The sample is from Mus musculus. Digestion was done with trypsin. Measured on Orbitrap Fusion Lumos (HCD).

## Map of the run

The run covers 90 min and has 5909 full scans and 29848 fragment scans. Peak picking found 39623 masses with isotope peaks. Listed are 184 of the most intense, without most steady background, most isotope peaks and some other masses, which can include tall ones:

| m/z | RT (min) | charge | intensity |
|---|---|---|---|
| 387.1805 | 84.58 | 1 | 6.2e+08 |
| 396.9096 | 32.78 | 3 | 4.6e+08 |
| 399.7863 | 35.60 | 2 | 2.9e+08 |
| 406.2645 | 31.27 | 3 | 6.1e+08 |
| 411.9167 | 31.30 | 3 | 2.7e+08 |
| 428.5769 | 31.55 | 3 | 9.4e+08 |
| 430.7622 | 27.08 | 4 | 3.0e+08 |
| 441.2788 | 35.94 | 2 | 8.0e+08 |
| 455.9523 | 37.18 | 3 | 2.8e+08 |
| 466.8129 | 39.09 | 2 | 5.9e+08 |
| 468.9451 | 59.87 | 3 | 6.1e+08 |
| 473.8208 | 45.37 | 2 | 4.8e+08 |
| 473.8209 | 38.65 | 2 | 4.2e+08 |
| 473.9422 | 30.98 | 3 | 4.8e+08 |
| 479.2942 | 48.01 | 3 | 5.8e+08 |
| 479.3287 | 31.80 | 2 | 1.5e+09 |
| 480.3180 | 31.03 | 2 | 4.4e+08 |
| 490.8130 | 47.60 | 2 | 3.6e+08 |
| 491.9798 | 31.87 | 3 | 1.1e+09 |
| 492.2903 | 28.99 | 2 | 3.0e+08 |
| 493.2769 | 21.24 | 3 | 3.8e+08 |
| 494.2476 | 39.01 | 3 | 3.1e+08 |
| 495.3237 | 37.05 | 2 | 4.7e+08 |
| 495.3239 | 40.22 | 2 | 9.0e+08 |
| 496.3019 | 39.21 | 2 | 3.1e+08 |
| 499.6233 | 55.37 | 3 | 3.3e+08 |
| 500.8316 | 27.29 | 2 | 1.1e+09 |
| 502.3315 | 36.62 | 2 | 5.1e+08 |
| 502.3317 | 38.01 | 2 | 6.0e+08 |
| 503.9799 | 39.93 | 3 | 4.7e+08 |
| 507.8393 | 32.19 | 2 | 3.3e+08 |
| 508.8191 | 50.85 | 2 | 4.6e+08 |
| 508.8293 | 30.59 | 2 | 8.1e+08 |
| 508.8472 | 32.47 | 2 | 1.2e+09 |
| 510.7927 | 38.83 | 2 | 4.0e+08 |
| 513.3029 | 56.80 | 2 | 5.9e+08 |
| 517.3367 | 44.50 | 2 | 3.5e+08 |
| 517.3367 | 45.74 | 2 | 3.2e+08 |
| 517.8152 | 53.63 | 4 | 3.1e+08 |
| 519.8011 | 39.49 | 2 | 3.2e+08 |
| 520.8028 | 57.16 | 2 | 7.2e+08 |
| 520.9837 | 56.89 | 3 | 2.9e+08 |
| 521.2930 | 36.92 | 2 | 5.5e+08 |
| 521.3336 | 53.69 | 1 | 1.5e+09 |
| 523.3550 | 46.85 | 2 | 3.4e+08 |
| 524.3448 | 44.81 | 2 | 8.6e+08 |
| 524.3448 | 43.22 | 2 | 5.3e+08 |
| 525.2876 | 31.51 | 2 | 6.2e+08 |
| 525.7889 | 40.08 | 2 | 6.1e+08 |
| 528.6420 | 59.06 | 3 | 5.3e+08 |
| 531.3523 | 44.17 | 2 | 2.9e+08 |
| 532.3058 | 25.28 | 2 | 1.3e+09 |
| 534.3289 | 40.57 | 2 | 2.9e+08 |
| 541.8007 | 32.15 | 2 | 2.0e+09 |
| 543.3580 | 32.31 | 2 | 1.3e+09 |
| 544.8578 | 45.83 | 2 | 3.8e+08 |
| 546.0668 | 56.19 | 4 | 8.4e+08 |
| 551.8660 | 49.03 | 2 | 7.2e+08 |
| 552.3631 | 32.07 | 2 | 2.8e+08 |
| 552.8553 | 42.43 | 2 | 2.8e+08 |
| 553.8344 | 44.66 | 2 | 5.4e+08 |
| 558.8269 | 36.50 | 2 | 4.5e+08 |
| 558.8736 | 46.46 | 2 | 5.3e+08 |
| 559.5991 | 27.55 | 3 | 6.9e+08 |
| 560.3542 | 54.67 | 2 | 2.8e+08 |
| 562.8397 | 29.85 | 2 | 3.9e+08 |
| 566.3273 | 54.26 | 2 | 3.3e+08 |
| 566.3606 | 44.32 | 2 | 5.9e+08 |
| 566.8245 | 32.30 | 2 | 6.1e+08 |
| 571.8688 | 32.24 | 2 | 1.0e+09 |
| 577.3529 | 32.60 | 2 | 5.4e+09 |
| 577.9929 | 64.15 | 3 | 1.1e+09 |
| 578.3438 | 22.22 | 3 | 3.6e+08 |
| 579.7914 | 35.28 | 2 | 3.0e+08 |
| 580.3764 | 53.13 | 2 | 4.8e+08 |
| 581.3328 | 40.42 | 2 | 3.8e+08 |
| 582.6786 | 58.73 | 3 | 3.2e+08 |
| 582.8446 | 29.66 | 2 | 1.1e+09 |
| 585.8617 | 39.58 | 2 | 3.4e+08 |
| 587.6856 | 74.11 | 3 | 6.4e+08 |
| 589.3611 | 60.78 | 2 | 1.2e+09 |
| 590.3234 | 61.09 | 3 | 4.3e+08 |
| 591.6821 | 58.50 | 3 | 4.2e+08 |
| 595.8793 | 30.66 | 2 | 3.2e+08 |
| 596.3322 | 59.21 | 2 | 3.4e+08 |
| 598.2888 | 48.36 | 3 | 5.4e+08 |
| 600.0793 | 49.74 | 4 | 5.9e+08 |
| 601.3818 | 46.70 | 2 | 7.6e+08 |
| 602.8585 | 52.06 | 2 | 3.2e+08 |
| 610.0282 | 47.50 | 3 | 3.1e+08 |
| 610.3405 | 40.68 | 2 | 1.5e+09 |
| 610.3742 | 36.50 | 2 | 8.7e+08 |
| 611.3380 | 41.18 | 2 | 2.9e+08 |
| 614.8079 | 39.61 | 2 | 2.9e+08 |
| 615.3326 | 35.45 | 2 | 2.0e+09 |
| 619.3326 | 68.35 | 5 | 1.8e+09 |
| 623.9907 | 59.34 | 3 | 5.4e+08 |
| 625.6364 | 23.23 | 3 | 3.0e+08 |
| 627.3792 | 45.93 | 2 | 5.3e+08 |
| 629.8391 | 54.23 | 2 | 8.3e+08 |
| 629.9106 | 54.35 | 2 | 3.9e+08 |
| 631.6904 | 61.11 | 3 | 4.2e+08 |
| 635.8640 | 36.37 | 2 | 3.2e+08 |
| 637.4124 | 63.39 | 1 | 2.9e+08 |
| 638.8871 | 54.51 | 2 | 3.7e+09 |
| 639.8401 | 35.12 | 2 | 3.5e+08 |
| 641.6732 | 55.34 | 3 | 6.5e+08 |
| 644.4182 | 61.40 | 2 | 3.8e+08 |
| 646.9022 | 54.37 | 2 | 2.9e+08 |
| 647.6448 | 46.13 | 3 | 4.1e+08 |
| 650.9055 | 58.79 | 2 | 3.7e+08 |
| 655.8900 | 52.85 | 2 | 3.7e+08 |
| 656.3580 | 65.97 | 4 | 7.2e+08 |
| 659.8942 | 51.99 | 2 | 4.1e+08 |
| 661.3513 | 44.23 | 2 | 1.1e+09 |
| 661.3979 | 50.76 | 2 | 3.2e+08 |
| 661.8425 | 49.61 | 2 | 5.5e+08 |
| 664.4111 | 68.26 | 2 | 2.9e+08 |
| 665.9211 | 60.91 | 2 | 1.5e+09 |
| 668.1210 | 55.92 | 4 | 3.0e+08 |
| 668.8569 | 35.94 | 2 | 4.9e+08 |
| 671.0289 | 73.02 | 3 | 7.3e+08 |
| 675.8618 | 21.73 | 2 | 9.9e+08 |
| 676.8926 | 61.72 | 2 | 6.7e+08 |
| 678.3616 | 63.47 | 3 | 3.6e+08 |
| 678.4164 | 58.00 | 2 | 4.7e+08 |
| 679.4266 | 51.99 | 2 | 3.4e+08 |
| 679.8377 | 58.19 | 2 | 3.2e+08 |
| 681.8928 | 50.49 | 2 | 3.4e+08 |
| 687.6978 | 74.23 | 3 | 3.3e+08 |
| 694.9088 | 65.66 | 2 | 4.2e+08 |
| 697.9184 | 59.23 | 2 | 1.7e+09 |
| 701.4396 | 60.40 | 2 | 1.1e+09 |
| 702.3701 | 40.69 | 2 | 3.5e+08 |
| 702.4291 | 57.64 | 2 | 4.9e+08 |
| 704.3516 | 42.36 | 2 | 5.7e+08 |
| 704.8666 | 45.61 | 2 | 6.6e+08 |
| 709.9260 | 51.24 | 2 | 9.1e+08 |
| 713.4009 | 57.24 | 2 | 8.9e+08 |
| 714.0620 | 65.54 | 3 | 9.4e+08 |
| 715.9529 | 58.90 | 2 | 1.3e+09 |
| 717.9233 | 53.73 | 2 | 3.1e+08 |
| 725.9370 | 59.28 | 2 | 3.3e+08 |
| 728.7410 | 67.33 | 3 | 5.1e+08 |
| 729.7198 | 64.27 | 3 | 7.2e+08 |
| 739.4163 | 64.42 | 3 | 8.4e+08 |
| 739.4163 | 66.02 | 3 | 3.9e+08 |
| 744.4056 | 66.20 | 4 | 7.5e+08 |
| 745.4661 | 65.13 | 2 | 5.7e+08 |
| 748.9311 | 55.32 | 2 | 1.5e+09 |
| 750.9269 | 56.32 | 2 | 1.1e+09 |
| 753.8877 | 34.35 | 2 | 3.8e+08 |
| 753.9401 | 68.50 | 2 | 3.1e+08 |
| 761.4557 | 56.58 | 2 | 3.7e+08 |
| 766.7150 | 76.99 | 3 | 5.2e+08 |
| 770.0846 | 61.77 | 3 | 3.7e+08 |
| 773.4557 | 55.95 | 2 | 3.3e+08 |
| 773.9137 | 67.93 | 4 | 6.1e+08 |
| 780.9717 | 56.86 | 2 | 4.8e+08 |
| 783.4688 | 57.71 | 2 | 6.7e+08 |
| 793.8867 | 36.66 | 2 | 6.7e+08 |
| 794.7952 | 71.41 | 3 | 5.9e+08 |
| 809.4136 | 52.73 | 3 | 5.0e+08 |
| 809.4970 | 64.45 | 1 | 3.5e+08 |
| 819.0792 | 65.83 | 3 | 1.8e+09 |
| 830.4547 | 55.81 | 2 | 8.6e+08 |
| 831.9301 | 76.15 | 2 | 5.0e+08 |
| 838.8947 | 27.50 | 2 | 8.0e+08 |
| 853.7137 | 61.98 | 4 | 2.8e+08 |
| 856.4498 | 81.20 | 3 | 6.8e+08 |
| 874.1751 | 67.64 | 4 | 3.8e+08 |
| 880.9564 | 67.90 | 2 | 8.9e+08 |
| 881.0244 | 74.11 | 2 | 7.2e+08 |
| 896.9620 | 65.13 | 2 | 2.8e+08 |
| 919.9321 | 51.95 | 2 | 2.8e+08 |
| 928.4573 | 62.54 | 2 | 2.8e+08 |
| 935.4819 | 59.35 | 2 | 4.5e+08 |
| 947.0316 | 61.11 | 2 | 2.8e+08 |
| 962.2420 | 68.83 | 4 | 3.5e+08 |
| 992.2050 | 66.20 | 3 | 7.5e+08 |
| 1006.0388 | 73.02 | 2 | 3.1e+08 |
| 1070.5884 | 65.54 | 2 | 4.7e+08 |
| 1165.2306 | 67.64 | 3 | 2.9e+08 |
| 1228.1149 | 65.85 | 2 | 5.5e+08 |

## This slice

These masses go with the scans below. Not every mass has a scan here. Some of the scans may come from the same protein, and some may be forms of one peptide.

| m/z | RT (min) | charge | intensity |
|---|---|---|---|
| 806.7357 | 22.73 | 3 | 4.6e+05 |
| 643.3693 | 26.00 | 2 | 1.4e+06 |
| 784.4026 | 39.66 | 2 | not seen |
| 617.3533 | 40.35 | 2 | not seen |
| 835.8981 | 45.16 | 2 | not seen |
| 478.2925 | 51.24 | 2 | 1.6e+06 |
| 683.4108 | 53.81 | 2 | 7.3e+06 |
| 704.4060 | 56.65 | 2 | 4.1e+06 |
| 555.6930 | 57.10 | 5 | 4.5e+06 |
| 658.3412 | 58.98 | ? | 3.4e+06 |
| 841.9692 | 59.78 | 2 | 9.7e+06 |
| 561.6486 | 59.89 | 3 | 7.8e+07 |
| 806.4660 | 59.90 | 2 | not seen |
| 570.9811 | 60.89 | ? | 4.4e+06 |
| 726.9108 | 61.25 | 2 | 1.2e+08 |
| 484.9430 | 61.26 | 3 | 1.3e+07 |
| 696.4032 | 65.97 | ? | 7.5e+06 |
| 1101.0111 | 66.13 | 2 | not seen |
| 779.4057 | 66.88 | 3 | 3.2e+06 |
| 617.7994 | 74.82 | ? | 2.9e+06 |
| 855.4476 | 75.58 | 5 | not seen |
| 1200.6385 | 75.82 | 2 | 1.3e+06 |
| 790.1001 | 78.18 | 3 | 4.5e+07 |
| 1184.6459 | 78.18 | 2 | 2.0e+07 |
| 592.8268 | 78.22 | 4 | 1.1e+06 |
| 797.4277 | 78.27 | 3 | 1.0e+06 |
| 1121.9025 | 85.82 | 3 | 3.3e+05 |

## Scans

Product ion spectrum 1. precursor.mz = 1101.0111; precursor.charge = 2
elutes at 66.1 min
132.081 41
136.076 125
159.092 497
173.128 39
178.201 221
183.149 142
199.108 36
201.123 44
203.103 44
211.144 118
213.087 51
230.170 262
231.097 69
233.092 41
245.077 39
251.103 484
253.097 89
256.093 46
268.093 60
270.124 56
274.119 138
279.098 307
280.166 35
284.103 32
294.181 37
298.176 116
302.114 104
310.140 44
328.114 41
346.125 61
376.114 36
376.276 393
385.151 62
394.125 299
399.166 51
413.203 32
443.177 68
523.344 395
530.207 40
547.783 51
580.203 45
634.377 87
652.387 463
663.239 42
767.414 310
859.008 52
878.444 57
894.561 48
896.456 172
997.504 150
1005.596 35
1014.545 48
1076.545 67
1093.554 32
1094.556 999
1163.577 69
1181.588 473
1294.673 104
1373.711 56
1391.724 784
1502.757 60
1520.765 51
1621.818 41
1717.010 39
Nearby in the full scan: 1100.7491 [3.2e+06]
ID: DYDWTEPLSPTEDEFK[TMT6plex]
Assignment confidence: firm
Peak identities: y_1+ at 376.276, y_2+ at 523.344, y_3+ at 652.387, y_4+ at 767.414, y_5+ at 896.456, y_6+ at 997.504, y_7+ at 1094.556, y_8+ at 1181.588, y_9+ at 1294.673, y_10+ at 1391.724, y_11+ at 1520.765, y_12+ at 1621.818, b_2+ at 279.098, b_3+ at 394.125, b_4+ at 580.203, y_3-H2O+ at 634.377, y_5-H2O+ at 878.444, y_7-H2O+ at 1076.545, y_8-H2O+ at 1163.577, y_10-H2O+ at 1373.711, y_11-H2O+ at 1502.757, b_3-H2O+ at 376.114, b_5-H2O+ at 663.239, a_2+ at 251.103, internal LS-CO at 173.128, internal PL-CO at 183.149, internal PT at 199.108, internal LS at 201.123, internal TE-CO at 203.103, internal PL at 211.144, internal TE-H2O at 213.087, internal TE at 231.097, internal ED at 245.077, internal DW-CO at 274.119, internal PLS-H2O at 280.166, internal PLS at 298.176, internal DW at 302.114, internal TED-H2O at 328.114, internal TED at 346.125, internal PTED at 443.177, imm. Y at 136.076, imm. W at 159.092, intact tag at 230.170

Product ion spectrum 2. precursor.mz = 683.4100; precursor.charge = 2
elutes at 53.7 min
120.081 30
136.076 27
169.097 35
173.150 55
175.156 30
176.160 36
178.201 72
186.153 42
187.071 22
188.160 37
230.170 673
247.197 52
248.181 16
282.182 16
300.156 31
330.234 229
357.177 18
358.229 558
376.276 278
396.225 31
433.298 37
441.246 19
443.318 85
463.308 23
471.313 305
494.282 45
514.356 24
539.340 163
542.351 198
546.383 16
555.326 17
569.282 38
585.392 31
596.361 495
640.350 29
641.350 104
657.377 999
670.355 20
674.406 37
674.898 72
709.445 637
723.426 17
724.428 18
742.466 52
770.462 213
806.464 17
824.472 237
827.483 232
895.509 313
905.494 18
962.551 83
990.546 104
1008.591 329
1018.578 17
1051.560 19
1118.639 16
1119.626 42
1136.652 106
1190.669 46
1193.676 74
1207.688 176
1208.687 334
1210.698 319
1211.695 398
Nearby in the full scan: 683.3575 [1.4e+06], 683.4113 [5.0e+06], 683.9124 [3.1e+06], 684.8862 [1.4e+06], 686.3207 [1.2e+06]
ID: [TMT6plex]-QLADIGYK[TMT6plex]
Assignment confidence: firm
Peak identities: y_1+ at 376.276, y_2+ at 539.340, y_3+ at 596.361, y_4+ at 709.445, y_5+ at 824.472, y_6+ at 895.509, y_7+ at 1008.591, b_1+ at 358.229, b_2+ at 471.313, b_3+ at 542.351, b_4+ at 657.377, b_5+ at 770.462, b_6+ at 827.483, b_7+ at 990.546, y_5-H2O+ at 806.464, b_4-NH3+ at 640.350, a_1+ at 330.234, a_2+ at 443.318, a_3+ at 514.356, a_5+ at 742.466, a_7+ at 962.551, precursor-H2O++ at 674.406, precursor-NH3++ at 674.898, internal AD at 187.071, internal LAD at 300.156, internal ADIG at 357.177, imm. Y at 136.076, intact tag at 230.170

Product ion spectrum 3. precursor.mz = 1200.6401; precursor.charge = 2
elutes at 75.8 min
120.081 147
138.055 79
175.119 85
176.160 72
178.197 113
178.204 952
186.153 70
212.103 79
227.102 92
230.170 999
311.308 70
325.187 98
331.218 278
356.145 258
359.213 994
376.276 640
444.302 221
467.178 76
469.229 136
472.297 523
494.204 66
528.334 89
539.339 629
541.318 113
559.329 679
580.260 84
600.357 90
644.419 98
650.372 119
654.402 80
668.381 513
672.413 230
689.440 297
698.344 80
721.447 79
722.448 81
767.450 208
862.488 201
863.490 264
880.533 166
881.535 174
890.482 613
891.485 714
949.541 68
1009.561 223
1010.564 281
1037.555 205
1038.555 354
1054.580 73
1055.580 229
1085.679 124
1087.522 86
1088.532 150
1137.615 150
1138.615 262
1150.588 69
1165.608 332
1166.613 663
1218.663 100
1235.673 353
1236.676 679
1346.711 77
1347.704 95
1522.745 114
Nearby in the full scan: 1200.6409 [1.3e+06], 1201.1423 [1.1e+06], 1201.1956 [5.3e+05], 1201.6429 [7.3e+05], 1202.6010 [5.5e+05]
ID: [TMT6plex]-EISLW[Dioxidation]FQPEELVEYK[TMT6plex]
Assignment confidence: good
Peak identities: y_1+ at 376.276, y_2+ at 539.339, y_3+ at 668.381, y_4+ at 767.450, y_5+ at 880.533, y_7+ at 1138.615, y_8+ at 1235.673, b_1+ at 359.213, b_2+ at 472.297, b_3+ at 559.329, b_4+ at 672.413, b_5+ at 890.482, b_6+ at 1037.555, b_7+ at 1165.608, y_3-H2O+ at 650.372, y_9-NH3+ at 1346.711, b_3-H2O+ at 541.318, b_4-H2O+ at 654.402, a_1+ at 331.218, a_2+ at 444.302, a_4+ at 644.419, a_5+ at 862.488, a_6+ at 1009.561, a_7+ at 1137.615, internal PE at 227.102, internal PEE at 356.145, internal PEEL at 469.229, internal W[Dioxidation]FQ at 494.204, imm. F at 120.081, intact tag at 230.170, y_5+ 13C at 881.535, a_6+ 13C at 1010.564, y_9-NH3+ 13C at 1347.704

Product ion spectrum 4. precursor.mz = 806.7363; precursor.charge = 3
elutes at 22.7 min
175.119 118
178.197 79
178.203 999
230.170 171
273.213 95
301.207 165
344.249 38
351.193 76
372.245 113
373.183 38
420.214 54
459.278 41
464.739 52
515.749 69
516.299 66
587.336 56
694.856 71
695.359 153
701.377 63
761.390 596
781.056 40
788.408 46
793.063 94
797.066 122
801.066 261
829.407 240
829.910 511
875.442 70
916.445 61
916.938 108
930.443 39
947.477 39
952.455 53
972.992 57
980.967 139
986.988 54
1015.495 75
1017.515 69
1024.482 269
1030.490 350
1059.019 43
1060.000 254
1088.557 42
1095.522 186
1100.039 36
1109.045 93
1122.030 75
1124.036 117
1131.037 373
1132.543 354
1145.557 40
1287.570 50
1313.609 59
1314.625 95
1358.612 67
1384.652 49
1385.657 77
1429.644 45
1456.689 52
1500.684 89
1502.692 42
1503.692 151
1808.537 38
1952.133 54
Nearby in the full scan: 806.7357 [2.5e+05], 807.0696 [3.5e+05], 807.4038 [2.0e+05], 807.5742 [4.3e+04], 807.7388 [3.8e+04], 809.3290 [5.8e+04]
ID: [TMT6plex]-AASGAGGSSAAAGSRPGDGGSLGSGAR
Assignment confidence: firm
Peak identities: y_1+ at 175.119, y_9+ at 761.390, y_12+ at 1030.490, y_12++ at 515.749, b_1+ at 301.207, b_2+ at 372.245, b_3+ at 459.278, b_4+ at 516.299, b_5+ at 587.336, b_7+ at 701.377, b_8+ at 788.408, b_9+ at 875.442, b_11+ at 1017.515, b_12+ at 1088.557, b_15++ at 694.856, b_18++ at 829.407, y_4-NH3+ at 373.183, y_15-NH3+ at 1313.609, y_16-NH3+ at 1384.652, a_1+ at 273.213, a_2+ at 344.249, precursor-NH3+++ at 801.066, intact tag at 230.170, y_16-NH3+ 13C at 1385.657

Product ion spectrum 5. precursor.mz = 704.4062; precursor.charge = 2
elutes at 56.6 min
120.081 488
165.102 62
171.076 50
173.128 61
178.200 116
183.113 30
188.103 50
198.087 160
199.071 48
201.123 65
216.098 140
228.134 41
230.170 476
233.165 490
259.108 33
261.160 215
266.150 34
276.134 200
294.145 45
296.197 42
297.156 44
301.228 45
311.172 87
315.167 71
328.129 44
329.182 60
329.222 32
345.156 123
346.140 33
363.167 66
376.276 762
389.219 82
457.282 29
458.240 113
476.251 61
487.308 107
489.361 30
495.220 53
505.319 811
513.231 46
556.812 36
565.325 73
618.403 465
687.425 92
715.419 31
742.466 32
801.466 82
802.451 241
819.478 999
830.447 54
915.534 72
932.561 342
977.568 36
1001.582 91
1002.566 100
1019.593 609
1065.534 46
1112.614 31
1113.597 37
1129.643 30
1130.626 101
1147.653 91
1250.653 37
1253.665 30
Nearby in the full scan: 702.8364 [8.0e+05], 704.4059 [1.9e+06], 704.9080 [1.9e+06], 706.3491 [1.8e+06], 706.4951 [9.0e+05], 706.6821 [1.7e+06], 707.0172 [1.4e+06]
ID: LFQSLNSLEK[TMT6plex]
Assignment confidence: firm
Peak identities: y_1+ at 376.276, y_2+ at 505.319, y_3+ at 618.403, y_5+ at 819.478, y_6+ at 932.561, y_7+ at 1019.593, y_8+ at 1147.653, b_2+ at 261.160, b_3+ at 389.219, b_4+ at 476.251, y_2-H2O+ at 487.308, y_4-H2O+ at 687.425, y_5-H2O+ at 801.466, y_5-NH3+ at 802.451, y_6-NH3+ at 915.534, y_7-H2O+ at 1001.582, y_7-NH3+ at 1002.566, y_8-H2O+ at 1129.643, y_8-NH3+ at 1130.626, y_8-H2O++ at 565.325, b_4-H2O+ at 458.240, a_2+ at 233.165, internal SL-CO at 173.128, internal SL-H2O at 183.113, internal QS-CO at 188.103, internal QS-H2O at 198.087, internal SL at 201.123, internal QS at 216.098, internal LN at 228.134, internal FQ at 276.134, internal SLN-H2O at 297.156, internal QSL-H2O at 311.172, internal SLN at 315.167, internal QSL at 329.182, internal FQS-H2O at 345.156, internal FQS at 363.167, imm. F at 120.081, intact tag at 230.170

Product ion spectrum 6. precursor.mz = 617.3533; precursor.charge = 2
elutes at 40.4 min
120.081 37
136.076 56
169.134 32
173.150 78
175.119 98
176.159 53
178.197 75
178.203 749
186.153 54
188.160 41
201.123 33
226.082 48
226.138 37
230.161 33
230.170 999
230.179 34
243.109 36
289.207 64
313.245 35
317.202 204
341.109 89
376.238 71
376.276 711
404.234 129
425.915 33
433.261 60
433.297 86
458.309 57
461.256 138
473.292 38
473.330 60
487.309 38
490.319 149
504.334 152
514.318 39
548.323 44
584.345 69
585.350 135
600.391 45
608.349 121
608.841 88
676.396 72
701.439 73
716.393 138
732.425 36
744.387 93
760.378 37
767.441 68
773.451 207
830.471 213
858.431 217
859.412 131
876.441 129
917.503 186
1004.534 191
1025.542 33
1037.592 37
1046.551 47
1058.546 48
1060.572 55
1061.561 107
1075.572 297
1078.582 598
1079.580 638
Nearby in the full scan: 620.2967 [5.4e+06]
ID: [TMT6plex]-SSGPWNK[TMT6plex]
Assignment confidence: firm
Peak identities: y_1+ at 376.276, y_2+ at 490.319, y_3+ at 676.396, y_4+ at 773.451, y_5+ at 830.471, y_6+ at 917.503, b_1+ at 317.202, b_2+ at 404.234, b_3+ at 461.256, b_5+ at 744.387, b_6+ at 858.431, y_2-NH3+ at 473.292, a_1+ at 289.207, a_2+ at 376.238, a_3+ at 433.261, a_5+ at 716.393, precursor-H2O++ at 608.349, precursor-NH3++ at 608.841, intact tag at 230.170

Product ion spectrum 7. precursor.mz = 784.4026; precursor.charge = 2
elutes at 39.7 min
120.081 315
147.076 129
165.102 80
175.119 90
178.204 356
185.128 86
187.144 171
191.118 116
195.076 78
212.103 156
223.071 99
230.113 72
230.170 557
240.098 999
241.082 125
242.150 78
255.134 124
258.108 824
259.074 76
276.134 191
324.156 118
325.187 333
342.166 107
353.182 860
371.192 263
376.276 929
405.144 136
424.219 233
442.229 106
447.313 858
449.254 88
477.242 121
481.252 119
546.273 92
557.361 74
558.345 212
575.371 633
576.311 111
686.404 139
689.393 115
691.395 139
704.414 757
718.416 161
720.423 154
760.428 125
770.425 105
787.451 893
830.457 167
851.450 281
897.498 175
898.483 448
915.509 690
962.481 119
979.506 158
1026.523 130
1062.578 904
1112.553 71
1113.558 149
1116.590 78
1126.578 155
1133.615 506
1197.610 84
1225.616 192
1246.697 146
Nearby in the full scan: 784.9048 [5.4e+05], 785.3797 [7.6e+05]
ID: EQLAFQM[Oxidation]EQAK[TMT6plex]
Assignment confidence: firm
Peak identities: y_1+ at 376.276, y_2+ at 447.313, y_3+ at 575.371, y_4+ at 704.414, y_5+ at 851.450, y_6+ at 979.506, y_7+ at 1126.578, y_8+ at 1197.610, b_2+ at 258.108, b_3+ at 371.192, b_4+ at 442.229, y_3-H2O+ at 557.361, y_3-NH3+ at 558.345, y_4-H2O+ at 686.404, y_5-CH4SO+ at 787.451, y_6-CH4SO+ at 915.509, y_6-NH3+ at 962.481, y_6-H2O++ at 481.252, y_7-CH4SO+ at 1062.578, y_8-CH4SO+ at 1133.615, y_9-CH4SO+ at 1246.697, b_2-H2O+ at 240.098, b_2-NH3+ at 241.082, b_3-H2O+ at 353.182, b_4-H2O+ at 424.219, a_2+ at 230.113, internal LA at 185.128, internal QL at 242.150, internal FQ at 276.134, internal QM[Oxidation]E at 405.144, imm. F at 120.081, intact tag at 230.170

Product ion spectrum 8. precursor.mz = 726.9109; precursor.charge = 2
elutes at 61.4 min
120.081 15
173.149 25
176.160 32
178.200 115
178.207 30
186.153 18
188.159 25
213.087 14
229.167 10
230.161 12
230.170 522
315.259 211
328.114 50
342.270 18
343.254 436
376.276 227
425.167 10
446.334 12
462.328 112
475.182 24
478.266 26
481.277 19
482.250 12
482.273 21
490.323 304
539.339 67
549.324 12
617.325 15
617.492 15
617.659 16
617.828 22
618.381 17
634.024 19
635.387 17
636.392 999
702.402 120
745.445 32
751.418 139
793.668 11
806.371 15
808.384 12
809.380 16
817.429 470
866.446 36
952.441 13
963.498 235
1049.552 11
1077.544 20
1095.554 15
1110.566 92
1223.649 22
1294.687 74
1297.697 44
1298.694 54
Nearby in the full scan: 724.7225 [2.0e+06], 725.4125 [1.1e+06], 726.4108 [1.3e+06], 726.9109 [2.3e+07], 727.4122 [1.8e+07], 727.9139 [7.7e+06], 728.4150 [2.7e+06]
ID: [TMT6plex]-LFPDDPYK[TMT6plex]
Assignment confidence: firm
Peak identities: y_1+ at 376.276, y_2+ at 539.339, y_3+ at 636.392, y_4+ at 751.418, y_5+ at 866.446, y_6+ at 963.498, y_6++ at 482.250, y_7+ at 1110.566, b_1+ at 343.254, b_2+ at 490.323, b_4+ at 702.402, b_5+ at 817.429, b_7+ at 1077.544, y_3-H2O+ at 618.381, a_1+ at 315.259, a_2+ at 462.328, a_7+ at 1049.552, internal PD at 213.087, internal PDD at 328.114, internal PDDP at 425.167, internal FPDD at 475.182, imm. F at 120.081, intact tag at 230.170

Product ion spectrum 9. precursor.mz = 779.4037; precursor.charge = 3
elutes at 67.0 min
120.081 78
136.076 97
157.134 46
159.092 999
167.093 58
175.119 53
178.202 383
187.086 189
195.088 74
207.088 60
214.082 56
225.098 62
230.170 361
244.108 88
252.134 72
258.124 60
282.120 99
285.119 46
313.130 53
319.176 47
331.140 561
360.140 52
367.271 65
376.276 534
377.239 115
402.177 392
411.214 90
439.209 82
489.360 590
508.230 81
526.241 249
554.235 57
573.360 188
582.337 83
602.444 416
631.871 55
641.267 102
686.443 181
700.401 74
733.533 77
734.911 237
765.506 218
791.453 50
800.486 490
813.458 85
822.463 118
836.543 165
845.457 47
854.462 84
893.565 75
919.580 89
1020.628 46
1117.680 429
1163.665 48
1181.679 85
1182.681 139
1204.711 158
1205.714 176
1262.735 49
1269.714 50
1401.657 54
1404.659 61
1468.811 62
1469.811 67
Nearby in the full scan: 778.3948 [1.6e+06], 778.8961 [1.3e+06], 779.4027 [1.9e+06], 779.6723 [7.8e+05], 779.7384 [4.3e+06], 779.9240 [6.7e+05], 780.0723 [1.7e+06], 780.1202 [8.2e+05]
ID: SGWAIDPFGHSPTM[Oxidation]AYLLK[TMT6plex]
Assignment confidence: good
Peak identities: y_1+ at 376.276, y_2+ at 489.360, y_3+ at 602.444, y_4+ at 765.506, y_5+ at 836.543, y_8+ at 1181.679, b_3+ at 331.140, b_4+ at 402.177, y_6-CH4SO+ at 919.580, y_7-CH4SO+ at 1020.628, y_8-CH4SO+ at 1117.680, y_8-H2O+ at 1163.665, y_8-H2O++ at 582.337, y_9-CH4SO+ at 1204.711, b_3-H2O+ at 313.130, internal GH-CO at 167.093, internal GH at 195.088, internal HS-H2O at 207.088, internal HS at 225.098, internal GW at 244.108, internal WA at 258.124, internal GHS at 282.120, internal PFGH at 439.209, internal PFGHS at 526.241, imm. F at 120.081, imm. Y at 136.076, imm. W at 159.092, intact tag at 230.170, y_9-CH4SO+ 13C at 1205.714

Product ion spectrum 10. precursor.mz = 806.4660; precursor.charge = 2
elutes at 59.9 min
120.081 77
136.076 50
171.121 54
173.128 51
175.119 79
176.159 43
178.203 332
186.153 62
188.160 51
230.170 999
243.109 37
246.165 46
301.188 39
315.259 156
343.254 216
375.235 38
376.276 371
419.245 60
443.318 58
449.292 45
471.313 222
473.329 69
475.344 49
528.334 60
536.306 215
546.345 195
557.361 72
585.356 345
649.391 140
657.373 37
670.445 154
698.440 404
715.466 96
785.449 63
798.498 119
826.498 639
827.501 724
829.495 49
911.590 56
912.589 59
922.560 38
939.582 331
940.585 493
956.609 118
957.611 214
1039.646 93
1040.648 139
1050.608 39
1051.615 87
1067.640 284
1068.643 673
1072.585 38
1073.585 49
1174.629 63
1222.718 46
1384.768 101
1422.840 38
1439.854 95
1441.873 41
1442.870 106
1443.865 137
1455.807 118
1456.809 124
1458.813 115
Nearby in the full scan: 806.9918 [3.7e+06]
ID: unassigned

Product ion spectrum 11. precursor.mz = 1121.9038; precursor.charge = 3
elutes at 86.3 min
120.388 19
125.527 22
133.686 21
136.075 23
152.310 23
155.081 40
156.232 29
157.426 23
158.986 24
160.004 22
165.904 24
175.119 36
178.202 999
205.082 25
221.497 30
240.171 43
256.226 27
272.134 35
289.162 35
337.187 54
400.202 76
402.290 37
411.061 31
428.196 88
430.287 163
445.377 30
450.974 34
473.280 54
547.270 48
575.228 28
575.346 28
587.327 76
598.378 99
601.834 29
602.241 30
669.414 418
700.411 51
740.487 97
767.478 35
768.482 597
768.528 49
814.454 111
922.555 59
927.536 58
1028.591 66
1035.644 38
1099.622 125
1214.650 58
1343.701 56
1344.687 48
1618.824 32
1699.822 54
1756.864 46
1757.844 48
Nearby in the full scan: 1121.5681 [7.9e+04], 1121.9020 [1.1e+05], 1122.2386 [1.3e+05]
ID: unassigned
Seems to contain ions of: [TMT6plex]-TVPAAVPGIC[Carbamidomethyl]FLSGGM[Oxidation]SEEDATLNLNAINR (3+, m/z 1121.57): y_1+ at 175.119, y_2+ at 289.162, b_2+ at 430.287, y_4+ at 473.280, y_5+ at 587.327, b_4+ at 598.378, b_5+ at 669.414, y_6+ at 700.411, b_6+ at 768.482, y_7+ at 814.454, b_8+ at 922.555, y_8+ at 927.536, y_9+ at 1028.591, b_9+ at 1035.644, y_10+ at 1099.622, y_11+ at 1214.650

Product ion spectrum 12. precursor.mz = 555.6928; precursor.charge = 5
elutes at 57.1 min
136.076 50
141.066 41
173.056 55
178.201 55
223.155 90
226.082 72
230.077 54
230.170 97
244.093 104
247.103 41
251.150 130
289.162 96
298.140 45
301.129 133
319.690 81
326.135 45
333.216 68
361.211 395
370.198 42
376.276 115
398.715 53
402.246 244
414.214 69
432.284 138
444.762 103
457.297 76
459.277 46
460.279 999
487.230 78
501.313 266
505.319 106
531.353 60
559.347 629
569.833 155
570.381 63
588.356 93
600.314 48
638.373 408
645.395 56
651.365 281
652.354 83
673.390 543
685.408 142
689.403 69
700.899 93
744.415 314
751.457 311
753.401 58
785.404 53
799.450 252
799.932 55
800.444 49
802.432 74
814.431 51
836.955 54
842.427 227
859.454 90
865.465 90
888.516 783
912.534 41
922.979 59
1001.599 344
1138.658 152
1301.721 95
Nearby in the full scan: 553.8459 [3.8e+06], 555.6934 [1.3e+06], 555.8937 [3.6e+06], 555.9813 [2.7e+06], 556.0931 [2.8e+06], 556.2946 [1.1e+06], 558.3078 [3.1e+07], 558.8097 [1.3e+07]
ID: [TMT6plex]-MVVNEGADGGQSVYHIHLHVLGGR
Assignment confidence: firm
Peak identities: y_3+ at 289.162, y_4+ at 402.246, y_5+ at 501.313, y_6+ at 638.373, y_6++ at 319.690, y_7+ at 751.457, y_8+ at 888.516, y_8++ at 444.762, y_9+ at 1001.599, y_10+ at 1138.658, y_10++ at 569.833, y_11+ at 1301.721, y_11++ at 651.365, y_12++ at 700.899, y_13++ at 744.415, y_15++ at 836.955, y_16++ at 865.465, y_17++ at 922.979, b_1+ at 361.211, b_2+ at 460.279, b_3+ at 559.347, b_4+ at 673.390, b_5+ at 802.432, b_6+ at 859.454, y_14-NH3++ at 799.932, b_5-NH3+ at 785.404, b_6-NH3+ at 842.427, a_1+ at 333.216, a_2+ at 432.284, a_3+ at 531.353, a_4+ at 645.395, internal DG at 173.056, internal HI-CO at 223.155, internal NE-H2O at 226.082, internal DGG at 230.077, internal NE at 244.093, internal HI at 251.150, internal YH at 301.129, internal YHI at 414.214, internal SVYH at 487.230, imm. Y at 136.076, intact tag at 230.170

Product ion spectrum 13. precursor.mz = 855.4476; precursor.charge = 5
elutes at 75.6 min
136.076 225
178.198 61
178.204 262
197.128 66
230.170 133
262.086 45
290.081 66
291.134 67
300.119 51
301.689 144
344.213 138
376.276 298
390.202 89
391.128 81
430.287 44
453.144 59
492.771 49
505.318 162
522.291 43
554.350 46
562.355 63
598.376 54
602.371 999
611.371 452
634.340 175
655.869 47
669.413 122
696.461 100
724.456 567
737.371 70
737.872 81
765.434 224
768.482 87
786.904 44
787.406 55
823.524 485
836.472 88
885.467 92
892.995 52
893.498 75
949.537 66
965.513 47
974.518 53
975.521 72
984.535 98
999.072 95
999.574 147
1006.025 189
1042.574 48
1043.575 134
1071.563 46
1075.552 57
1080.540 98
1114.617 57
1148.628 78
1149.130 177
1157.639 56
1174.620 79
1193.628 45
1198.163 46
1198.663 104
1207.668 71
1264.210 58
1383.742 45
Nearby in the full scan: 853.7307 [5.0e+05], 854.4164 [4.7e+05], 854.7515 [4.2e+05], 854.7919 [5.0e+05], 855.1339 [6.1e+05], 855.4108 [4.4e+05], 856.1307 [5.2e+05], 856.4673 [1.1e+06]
ID: [TMT6plex]-NPLGLVPVLENSQGHLVTESVITC[Carbamidomethyl]EYLDEAYPEK[TMT6plex] as its M+1 isotope
Assignment confidence: good
Alternatives: [TMT6plex]-NPLGLVPVLEN[Deamidated]SQGHLVTESVITC[Carbamidomethyl]EYLDEAYPEK[TMT6plex] [speculative]
Deamidation and a 13C precursor both add about 1 Da.
Peak identities, taking the likeliest candidate: y_1+ at 376.276, y_2+ at 505.318, y_3+ at 602.371, y_3++ at 301.689, y_4+ at 765.434, y_5+ at 836.472, y_6+ at 965.513, y_7+ at 1080.540, y_8+ at 1193.628, b_1+ at 344.213, b_3+ at 554.350, b_4+ at 611.371, b_5+ at 724.456, b_6+ at 823.524, b_15++ at 892.995, b_16++ at 949.537, b_17++ at 999.072, b_20++ at 1157.639, b_20-H2O++ at 1148.628, b_20-NH3++ at 1149.130, b_21-H2O++ at 1198.163, b_21-NH3++ at 1198.663, a_5+ at 696.461, internal VP at 197.128, internal TC[Carbamidomethyl] at 262.086, internal C[Carbamidomethyl]E at 290.081, internal TC[Carbamidomethyl]E at 391.128, internal C[Carbamidomethyl]EY at 453.144, imm. Y at 136.076, intact tag at 230.170, b_15++ 13C at 893.498, b_17++ 13C at 999.574

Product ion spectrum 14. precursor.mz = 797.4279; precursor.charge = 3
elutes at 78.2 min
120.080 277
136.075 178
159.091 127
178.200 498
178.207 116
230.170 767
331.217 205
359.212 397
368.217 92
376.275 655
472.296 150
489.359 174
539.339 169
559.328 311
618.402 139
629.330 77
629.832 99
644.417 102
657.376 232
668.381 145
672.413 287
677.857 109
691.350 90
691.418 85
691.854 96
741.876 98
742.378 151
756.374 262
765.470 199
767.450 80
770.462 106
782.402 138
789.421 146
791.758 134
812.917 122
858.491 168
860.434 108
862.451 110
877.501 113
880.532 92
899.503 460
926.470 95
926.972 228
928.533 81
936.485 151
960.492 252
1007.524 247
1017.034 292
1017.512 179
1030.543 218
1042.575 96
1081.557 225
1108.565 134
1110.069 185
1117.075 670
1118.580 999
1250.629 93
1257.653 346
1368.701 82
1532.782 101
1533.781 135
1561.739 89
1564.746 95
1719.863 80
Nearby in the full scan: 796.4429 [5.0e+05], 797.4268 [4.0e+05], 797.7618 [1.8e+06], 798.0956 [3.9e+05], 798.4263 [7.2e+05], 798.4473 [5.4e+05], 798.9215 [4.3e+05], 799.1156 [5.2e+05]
Compared with scan 3, the neutral mass is about 10.00 Da lighter. Shared peaks include scan 3's b_2+, b_3+, b_4+, y_1+, y_2+, y_3+, y_4+ and y_5+.
ID: [TMT6plex]-EISLWFQPEELVEYK[TMT6plex] plus a sodium ion in place of a proton (+21.982 Da), site not determined
Assignment confidence: good
Peak identities: y_1+ at 376.275, y_2+ at 539.339, y_3+ at 668.381, y_4+ at 767.450, y_5+ at 880.532, y_8+ at 1257.653, y_8++ at 629.330, y_10+ at 1532.782, b_1+ at 359.212, b_2+ at 472.296, b_3+ at 559.328, b_4+ at 672.413, b_5+ at 858.491, y_14-H2O++ at 1007.524, a_1+ at 331.217, a_4+ at 644.417, precursor-NH3+++ at 791.758, imm. F at 120.080, imm. Y at 136.075, imm. W at 159.091, intact tag at 230.170, y_8++ 13C at 629.832, y_10+ 13C at 1533.781

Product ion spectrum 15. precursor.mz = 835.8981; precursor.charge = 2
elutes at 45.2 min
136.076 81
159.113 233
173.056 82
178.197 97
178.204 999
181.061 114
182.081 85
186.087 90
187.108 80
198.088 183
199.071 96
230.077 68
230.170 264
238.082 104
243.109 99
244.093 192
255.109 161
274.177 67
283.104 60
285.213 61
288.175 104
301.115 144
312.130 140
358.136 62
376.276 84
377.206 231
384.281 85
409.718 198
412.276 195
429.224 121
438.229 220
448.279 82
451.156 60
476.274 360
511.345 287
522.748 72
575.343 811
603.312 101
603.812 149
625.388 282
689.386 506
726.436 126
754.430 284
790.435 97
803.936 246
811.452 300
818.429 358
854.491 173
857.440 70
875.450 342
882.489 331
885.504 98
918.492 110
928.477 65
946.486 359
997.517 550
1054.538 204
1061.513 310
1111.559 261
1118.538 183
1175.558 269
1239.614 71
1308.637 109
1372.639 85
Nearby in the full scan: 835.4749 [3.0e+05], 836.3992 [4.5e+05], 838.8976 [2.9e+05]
ID: [TMT6plex]-M[Oxidation]VVNEGADGGQSVY
Assignment confidence: firm
Peak identities: y_1+ at 182.081, b_1+ at 377.206, b_2+ at 476.274, b_3+ at 575.343, b_4+ at 689.386, b_5+ at 818.429, b_6+ at 875.450, b_7+ at 946.486, b_8+ at 1061.513, b_9+ at 1118.538, b_10+ at 1175.558, b_2-CH4SO+ at 412.276, b_3-CH4SO+ at 511.345, b_4-CH4SO+ at 625.388, b_5-CH4SO+ at 754.430, b_6-CH4SO+ at 811.452, b_6-H2O+ at 857.440, b_7-CH4SO+ at 882.489, b_7-H2O+ at 928.477, b_8-CH4SO+ at 997.517, b_9-CH4SO+ at 1054.538, b_10-CH4SO+ at 1111.559, b_11-CH4SO+ at 1239.614, b_12-H2O+ at 1372.639, a_2+ at 448.279, a_5+ at 790.435, a_7+ at 918.492, internal DGG at 230.077, internal GGQ at 243.109, internal GAD at 244.093, internal NEG-H2O at 283.104, internal NEG at 301.115, internal DGGQ at 358.136, imm. Y at 136.076, intact tag at 230.170

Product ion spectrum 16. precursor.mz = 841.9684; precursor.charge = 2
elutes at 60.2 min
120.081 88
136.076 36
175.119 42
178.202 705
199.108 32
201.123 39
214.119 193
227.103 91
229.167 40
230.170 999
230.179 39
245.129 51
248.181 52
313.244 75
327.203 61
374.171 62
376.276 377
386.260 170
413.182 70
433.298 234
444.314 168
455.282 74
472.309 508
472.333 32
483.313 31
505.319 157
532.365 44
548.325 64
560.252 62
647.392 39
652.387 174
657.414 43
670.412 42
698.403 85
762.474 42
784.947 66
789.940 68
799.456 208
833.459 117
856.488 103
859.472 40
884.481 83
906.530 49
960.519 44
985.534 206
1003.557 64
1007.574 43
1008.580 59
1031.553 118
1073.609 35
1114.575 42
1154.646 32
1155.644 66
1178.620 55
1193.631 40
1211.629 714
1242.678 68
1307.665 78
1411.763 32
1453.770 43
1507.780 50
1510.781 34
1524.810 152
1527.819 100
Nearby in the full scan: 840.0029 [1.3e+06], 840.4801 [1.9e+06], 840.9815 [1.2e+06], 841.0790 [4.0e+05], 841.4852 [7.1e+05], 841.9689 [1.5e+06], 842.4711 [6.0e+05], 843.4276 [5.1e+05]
ID: NK[TMT6plex]PEWFFEK[TMT6plex]
Assignment confidence: firm
Peak identities: y_1+ at 376.276, y_2+ at 505.319, y_3+ at 652.387, y_4+ at 799.456, y_5+ at 985.534, y_6+ at 1114.575, y_7+ at 1211.629, y_8++ at 784.947, b_2+ at 472.309, b_4+ at 698.403, b_5+ at 884.481, b_6+ at 1031.553, b_7+ at 1178.620, b_8+ at 1307.665, b_2-NH3+ at 455.282, a_2+ at 444.314, a_4+ at 670.412, a_5+ at 856.488, a_6+ at 1003.557, precursor-NH3++ at 833.459, internal PE-CO at 199.108, internal PE at 227.103, internal PEW at 413.182, internal PEWF at 560.252, imm. F at 120.081, intact tag at 230.170

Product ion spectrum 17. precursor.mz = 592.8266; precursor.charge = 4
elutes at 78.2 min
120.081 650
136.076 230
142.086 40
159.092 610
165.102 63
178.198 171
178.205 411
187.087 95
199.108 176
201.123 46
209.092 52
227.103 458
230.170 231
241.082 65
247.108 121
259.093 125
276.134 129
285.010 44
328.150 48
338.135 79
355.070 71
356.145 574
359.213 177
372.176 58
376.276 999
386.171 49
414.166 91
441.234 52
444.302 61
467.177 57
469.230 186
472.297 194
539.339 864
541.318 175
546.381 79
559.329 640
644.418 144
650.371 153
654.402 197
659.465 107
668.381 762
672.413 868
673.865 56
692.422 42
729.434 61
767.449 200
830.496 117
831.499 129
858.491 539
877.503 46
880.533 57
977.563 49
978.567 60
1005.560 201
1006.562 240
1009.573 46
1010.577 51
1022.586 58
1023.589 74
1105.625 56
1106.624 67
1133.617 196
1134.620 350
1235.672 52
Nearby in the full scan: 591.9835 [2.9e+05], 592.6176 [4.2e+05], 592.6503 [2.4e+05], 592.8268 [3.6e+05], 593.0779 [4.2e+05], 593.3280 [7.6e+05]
Relative to scan 14, the neutral mass is about 21.98 Da lighter. Recurring here: that scan's b_3+, b_4+, b_5+, y_1+, y_2+, y_3+, y_4+ and y_5+. Moved by the same mass: scan 14's y_8+ to 1235.672.
ID: [TMT6plex]-EISLWFQPEELVEYK[TMT6plex]
Assignment confidence: firm
Peak identities: y_1+ at 376.276, y_2+ at 539.339, y_3+ at 668.381, y_4+ at 767.449, y_5+ at 880.533, y_6+ at 1009.573, y_8+ at 1235.672, b_1+ at 359.213, b_2+ at 472.297, b_3+ at 559.329, b_4+ at 672.413, b_5+ at 858.491, b_6+ at 1005.560, b_7+ at 1133.617, y_3-H2O+ at 650.371, b_3-H2O+ at 541.318, b_4-H2O+ at 654.402, a_2+ at 444.302, a_4+ at 644.418, a_5+ at 830.496, a_6+ at 977.563, a_7+ at 1105.625, internal PE-CO at 199.108, internal IS at 201.123, internal PE-H2O at 209.092, internal PE at 227.103, internal EE-H2O at 241.082, internal EE at 259.093, internal FQ at 276.134, internal PEE-H2O at 338.135, internal PEE at 356.145, internal EEL at 372.176, internal PEEL at 469.230, imm. F at 120.081, imm. Y at 136.076, imm. W at 159.092, intact tag at 230.170, a_6+ 13C at 978.567, b_6+ 13C at 1006.562, y_6+ 13C at 1010.577, a_7+ 13C at 1106.624

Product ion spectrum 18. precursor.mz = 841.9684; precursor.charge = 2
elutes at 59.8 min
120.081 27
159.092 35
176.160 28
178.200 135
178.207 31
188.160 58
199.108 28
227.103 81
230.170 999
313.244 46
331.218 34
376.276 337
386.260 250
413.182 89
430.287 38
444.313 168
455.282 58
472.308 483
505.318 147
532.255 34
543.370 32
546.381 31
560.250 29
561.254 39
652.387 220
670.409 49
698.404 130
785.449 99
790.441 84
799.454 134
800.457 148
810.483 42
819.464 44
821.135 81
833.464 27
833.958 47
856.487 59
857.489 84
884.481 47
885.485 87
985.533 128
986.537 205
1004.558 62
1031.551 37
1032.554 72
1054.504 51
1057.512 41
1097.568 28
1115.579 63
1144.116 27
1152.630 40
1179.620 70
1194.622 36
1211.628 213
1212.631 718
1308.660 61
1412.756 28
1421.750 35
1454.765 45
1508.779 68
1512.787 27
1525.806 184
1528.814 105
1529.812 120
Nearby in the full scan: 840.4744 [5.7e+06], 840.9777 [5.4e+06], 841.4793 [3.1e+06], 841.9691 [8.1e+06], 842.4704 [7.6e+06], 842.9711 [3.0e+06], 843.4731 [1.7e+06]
The same precursor as scan 16 and at about the same time. Recurring here: scan 16's b_5+, b_6+, y_1+, y_2+, y_3+, y_4+, y_5+ and y_7+.
ID: NK[TMT6plex]PEWFFEK[TMT6plex]
Assignment confidence: firm
Peak identities: y_1+ at 376.276, y_2+ at 505.318, y_3+ at 652.387, y_4+ at 799.454, y_5+ at 985.533, y_7+ at 1211.628, b_2+ at 472.308, b_4+ at 698.404, b_5+ at 884.481, b_6+ at 1031.551, b_2-NH3+ at 455.282, a_2+ at 444.313, a_4+ at 670.409, a_5+ at 856.487, internal PEW at 413.182, internal PEWF at 560.250, imm. F at 120.081, imm. W at 159.092, intact tag at 230.170

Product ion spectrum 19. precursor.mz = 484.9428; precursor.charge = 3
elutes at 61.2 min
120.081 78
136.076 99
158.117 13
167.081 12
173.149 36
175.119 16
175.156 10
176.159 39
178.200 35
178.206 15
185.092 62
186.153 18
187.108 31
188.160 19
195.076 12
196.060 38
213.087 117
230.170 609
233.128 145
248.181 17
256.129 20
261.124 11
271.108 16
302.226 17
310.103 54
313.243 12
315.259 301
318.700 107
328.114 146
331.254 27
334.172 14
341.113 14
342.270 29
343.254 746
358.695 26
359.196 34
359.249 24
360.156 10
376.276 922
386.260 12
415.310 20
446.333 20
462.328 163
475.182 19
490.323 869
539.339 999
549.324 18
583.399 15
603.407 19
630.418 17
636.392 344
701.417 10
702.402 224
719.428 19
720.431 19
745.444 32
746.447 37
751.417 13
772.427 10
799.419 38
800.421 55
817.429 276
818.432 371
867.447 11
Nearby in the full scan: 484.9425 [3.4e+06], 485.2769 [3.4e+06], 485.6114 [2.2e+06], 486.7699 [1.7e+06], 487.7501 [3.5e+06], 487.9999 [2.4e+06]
Same neutral mass as scan 8, at another charge and at about the same time. The peaks in common include scan 8's b_1+, b_2+, b_4+, b_5+, y_1+, y_2+, y_3+ and y_4+.
ID: [TMT6plex]-LFPDDPYK[TMT6plex]
Assignment confidence: firm
Peak identities: y_1+ at 376.276, y_2+ at 539.339, y_3+ at 636.392, y_3++ at 318.700, y_4+ at 751.417, b_1+ at 343.254, b_2+ at 490.323, b_4+ at 702.402, b_5+ at 817.429, y_1-NH3+ at 359.249, b_5-H2O+ at 799.419, a_1+ at 315.259, a_2+ at 462.328, internal PD-CO at 185.092, internal PD at 213.087, internal PY-CO at 233.128, internal PY at 261.124, internal PDD at 328.114, internal FPD at 360.156, internal FPDD at 475.182, imm. F at 120.081, imm. Y at 136.076, intact tag at 230.170

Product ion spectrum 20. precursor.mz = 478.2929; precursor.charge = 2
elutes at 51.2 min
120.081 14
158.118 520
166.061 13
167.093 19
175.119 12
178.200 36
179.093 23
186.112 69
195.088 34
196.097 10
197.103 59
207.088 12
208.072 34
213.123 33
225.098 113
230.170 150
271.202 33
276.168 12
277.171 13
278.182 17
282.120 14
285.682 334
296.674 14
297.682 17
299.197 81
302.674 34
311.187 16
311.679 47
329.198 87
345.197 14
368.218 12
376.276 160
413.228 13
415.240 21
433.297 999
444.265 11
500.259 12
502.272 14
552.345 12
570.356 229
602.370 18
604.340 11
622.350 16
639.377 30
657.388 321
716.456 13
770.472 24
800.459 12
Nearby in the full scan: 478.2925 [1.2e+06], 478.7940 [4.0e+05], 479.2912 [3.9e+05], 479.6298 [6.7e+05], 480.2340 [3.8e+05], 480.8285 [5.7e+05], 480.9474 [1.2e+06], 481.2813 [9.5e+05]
ID: no peptide assigned

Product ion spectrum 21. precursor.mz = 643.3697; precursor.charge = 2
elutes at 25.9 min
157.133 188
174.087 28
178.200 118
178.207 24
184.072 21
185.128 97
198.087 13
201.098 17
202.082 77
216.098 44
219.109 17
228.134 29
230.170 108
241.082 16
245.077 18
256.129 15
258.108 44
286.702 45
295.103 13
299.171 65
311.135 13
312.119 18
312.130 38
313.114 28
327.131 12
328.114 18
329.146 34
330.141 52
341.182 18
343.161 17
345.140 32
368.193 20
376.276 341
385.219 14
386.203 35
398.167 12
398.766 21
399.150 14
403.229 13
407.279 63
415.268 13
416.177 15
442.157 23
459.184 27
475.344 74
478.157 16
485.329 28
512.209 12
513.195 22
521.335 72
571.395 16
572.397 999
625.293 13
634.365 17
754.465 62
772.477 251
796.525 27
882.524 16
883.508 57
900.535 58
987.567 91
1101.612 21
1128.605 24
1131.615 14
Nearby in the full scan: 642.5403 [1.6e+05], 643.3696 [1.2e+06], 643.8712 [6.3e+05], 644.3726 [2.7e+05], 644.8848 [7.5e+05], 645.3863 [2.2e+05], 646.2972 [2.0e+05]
ID: AINSQEAPVK[TMT6plex]
Assignment confidence: firm
Peak identities: y_1+ at 376.276, y_2+ at 475.344, y_3+ at 572.397, y_5+ at 772.477, y_6+ at 900.535, y_7+ at 987.567, y_8+ at 1101.612, b_2+ at 185.128, b_3+ at 299.171, b_4+ at 386.203, y_5-H2O+ at 754.465, y_6-H2O+ at 882.524, y_6-NH3+ at 883.508, b_4-H2O+ at 368.193, b_6-H2O+ at 625.293, a_2+ at 157.133, precursor-H2O++ at 634.365, internal NS-CO at 174.087, internal NS-H2O at 184.072, internal SQ-H2O at 198.087, internal NS at 202.082, internal SQ at 216.098, internal IN at 228.134, internal QE at 258.108, internal QEA-H2O at 311.135, internal NSQ-H2O at 312.130, internal SQE-H2O at 327.131, internal QEA at 329.146, internal NSQ at 330.141, internal SQE at 345.140, internal SQEA at 416.177, internal NSQE at 459.184, intact tag at 230.170

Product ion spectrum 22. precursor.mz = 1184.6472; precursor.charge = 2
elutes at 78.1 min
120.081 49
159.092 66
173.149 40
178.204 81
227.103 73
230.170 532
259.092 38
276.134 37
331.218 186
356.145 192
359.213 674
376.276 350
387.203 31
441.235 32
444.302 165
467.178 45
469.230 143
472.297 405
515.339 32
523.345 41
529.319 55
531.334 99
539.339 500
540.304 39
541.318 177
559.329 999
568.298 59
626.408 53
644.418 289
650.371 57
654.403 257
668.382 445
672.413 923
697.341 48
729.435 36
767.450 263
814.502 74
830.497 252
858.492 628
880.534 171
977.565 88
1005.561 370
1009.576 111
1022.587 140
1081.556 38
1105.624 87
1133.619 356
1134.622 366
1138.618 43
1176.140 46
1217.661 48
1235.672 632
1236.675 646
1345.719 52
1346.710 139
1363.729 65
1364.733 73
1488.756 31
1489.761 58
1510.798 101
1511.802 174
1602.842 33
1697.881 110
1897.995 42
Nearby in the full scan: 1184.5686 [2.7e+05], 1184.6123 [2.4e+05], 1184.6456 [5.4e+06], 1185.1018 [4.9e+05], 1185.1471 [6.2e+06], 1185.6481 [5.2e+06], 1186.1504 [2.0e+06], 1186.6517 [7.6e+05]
The same neutral mass as scan 17, at another charge and at about the same time. Shared peaks include scan 17's b_7+, y_1+, y_2+, y_3+, y_4+, y_5+, y_6+ and y_8+.
ID: [TMT6plex]-EISLWFQPEELVEYK[TMT6plex]
Assignment confidence: firm
Peak identities: y_1+ at 376.276, y_2+ at 539.339, y_3+ at 668.382, y_4+ at 767.450, y_5+ at 880.534, y_6+ at 1009.576, y_7+ at 1138.618, y_8+ at 1235.672, y_9+ at 1363.729, y_10+ at 1510.798, b_1+ at 359.213, b_2+ at 472.297, b_3+ at 559.329, b_4+ at 672.413, b_5+ at 858.492, b_6+ at 1005.561, b_7+ at 1133.619, b_10+ at 1488.756, y_3-H2O+ at 650.371, y_8-H2O+ at 1217.661, y_9-H2O+ at 1345.719, y_9-NH3+ at 1346.710, b_3-H2O+ at 541.318, b_4-H2O+ at 654.403, a_1+ at 331.218, a_2+ at 444.302, a_3+ at 531.334, a_4+ at 644.418, a_5+ at 830.497, a_6+ at 977.565, a_7+ at 1105.624, precursor-NH3++ at 1176.140, internal PE at 227.103, internal EE at 259.092, internal FQ at 276.134, internal PEE at 356.145, internal SLW at 387.203, internal PEEL at 469.230, internal PEELV at 568.298, internal PEELVE at 697.341, imm. F at 120.081, imm. W at 159.092, intact tag at 230.170, b_7+ 13C at 1134.622, y_8+ 13C at 1236.675, y_9+ 13C at 1364.733, y_10+ 13C at 1511.802

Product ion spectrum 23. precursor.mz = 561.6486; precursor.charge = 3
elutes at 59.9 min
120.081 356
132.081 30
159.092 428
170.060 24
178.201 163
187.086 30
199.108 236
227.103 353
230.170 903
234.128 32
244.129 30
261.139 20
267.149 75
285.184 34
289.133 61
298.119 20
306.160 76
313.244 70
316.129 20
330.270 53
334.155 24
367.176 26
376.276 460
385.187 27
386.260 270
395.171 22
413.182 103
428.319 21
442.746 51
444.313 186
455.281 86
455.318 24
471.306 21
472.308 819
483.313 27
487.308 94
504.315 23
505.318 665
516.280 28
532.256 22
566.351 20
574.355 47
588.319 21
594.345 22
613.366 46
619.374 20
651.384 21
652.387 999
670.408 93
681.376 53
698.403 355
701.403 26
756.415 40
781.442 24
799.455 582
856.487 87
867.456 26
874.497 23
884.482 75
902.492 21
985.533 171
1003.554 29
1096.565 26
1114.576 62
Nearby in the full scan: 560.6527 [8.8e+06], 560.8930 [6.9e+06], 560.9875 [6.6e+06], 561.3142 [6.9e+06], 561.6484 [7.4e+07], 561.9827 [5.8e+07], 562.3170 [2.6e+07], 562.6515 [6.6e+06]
The same neutral mass as scan 16, in a different charge state and at about the same time. Recurring here: scan 16's b_4+, b_5+, y_1+, y_2+, y_3+, y_4+, y_5+ and y_6+.
ID: NK[TMT6plex]PEWFFEK[TMT6plex]
Assignment confidence: firm
Peak identities: y_1+ at 376.276, y_2+ at 505.318, y_3+ at 652.387, y_4+ at 799.455, y_5+ at 985.533, y_6+ at 1114.576, b_2+ at 472.308, b_3++ at 285.184, b_4+ at 698.403, b_5+ at 884.482, b_5++ at 442.746, b_6++ at 516.280, y_2-H2O+ at 487.308, y_4-H2O+ at 781.442, y_6-H2O+ at 1096.565, b_2-NH3+ at 455.281, b_4-NH3+ at 681.376, b_5-NH3+ at 867.456, a_2+ at 444.313, a_4+ at 670.408, a_5+ at 856.487, internal PE-CO at 199.108, internal PE at 227.103, internal EW-H2O at 298.119, internal WF-CO at 306.160, internal EW at 316.129, internal WF at 334.155, internal PEW-H2O at 395.171, internal PEW at 413.182, internal K[TMT6plex]P at 455.318, imm. F at 120.081, imm. W at 159.092, intact tag at 230.170

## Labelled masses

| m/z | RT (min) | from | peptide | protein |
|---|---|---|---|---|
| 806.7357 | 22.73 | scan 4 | [TMT6plex]-AASGAGGSSAAAGSRPGDGGSLGSGAR | Cdv3 |
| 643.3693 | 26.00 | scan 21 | AINSQEAPVK[TMT6plex] | Hip1r |
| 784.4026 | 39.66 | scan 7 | EQLAFQM[Oxidation]EQAK[TMT6plex] | Hip1r |
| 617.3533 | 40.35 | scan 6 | [TMT6plex]-SSGPWNK[TMT6plex] | Cdv3 |
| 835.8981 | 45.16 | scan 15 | [TMT6plex]-M[Oxidation]VVNEGADGGQSVY | Hint1 |
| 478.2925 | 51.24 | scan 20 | unassigned | - |
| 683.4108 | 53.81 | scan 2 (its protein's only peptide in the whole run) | [TMT6plex]-QLADIGYK[TMT6plex] | Cox14 (rests on one peptide) |
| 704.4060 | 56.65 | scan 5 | LFQSLNSLEK[TMT6plex] | Man2a1 |
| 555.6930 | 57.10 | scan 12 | [TMT6plex]-MVVNEGADGGQSVYHIHLHVLGGR | Hint1 |
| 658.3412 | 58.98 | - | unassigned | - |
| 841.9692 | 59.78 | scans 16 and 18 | NK[TMT6plex]PEWFFEK[TMT6plex] | Gsto1 |
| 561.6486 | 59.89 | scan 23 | NK[TMT6plex]PEWFFEK[TMT6plex] | Gsto1 |
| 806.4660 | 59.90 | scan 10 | unassigned | - |
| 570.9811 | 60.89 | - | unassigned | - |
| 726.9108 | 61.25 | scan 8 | [TMT6plex]-LFPDDPYK[TMT6plex] | Gsto1 |
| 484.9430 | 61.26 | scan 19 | [TMT6plex]-LFPDDPYK[TMT6plex] | Gsto1 |
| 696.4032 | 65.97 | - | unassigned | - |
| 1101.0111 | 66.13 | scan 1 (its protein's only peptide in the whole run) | DYDWTEPLSPTEDEFK[TMT6plex] | Dpp9 (rests on one peptide) |
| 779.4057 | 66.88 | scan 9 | SGWAIDPFGHSPTM[Oxidation]AYLLK[TMT6plex] | Man2a1 |
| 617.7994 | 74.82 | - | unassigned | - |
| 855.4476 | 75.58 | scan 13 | [TMT6plex]-NPLGLVPVLENSQGHLVTESVITC[Carbamidomethyl]EYLDEAYPEK[TMT6plex] as its M+1 isotope | Gsto1 |
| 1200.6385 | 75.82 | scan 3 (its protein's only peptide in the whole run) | [TMT6plex]-EISLW[Dioxidation]FQPEELVEYK[TMT6plex] | Nme1 (rests on one peptide) |
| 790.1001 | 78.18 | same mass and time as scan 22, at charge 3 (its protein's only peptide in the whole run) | [TMT6plex]-EISLWFQPEELVEYK[TMT6plex] | Nme1 (rests on one peptide) |
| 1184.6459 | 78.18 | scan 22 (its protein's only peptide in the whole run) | [TMT6plex]-EISLWFQPEELVEYK[TMT6plex] | Nme1 (rests on one peptide) |
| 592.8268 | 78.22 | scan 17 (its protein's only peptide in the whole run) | [TMT6plex]-EISLWFQPEELVEYK[TMT6plex] | Nme1 (rests on one peptide) |
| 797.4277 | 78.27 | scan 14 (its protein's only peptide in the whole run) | [TMT6plex]-EISLWFQPEELVEYK[TMT6plex] with a sodium ion in place of a proton (+21.982 Da) (unlocalised) | Nme1 (rests on one peptide) |
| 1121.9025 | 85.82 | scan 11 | unassigned | - |

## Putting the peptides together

- Scans 4 and 6: 2 peptides of Protein CDV3 (Cdv3, Q4VAA2). These scans cover residues 31-57 and 160-166 of its 281 residues.
- Scans 5 and 9: 2 peptides of Alpha-mannosidase 2 (Man2a1, P27046). These scans cover residues 283-301 and 587-596 of its 1150 residues.
- Scans 7 and 21: 2 peptides of Huntingtin-interacting protein 1-related protein (Hip1r, Q9JKY5). These scans cover residues 38-47 and 490-500 of its 1068 residues.
- Scans 8, 13, 16, 18, 19 and 23: 3 peptides of Glutathione S-transferase omega-1 (Gsto1, O09131). These scans cover residues 58-100 and 102-109 of its 240 residues.
- Scans 12 and 15: 2 peptides of Adenosine 5'-monophosphoramidase HINT1 (Hint1, P70349). These scans cover residues 96-119 of its 126 residues.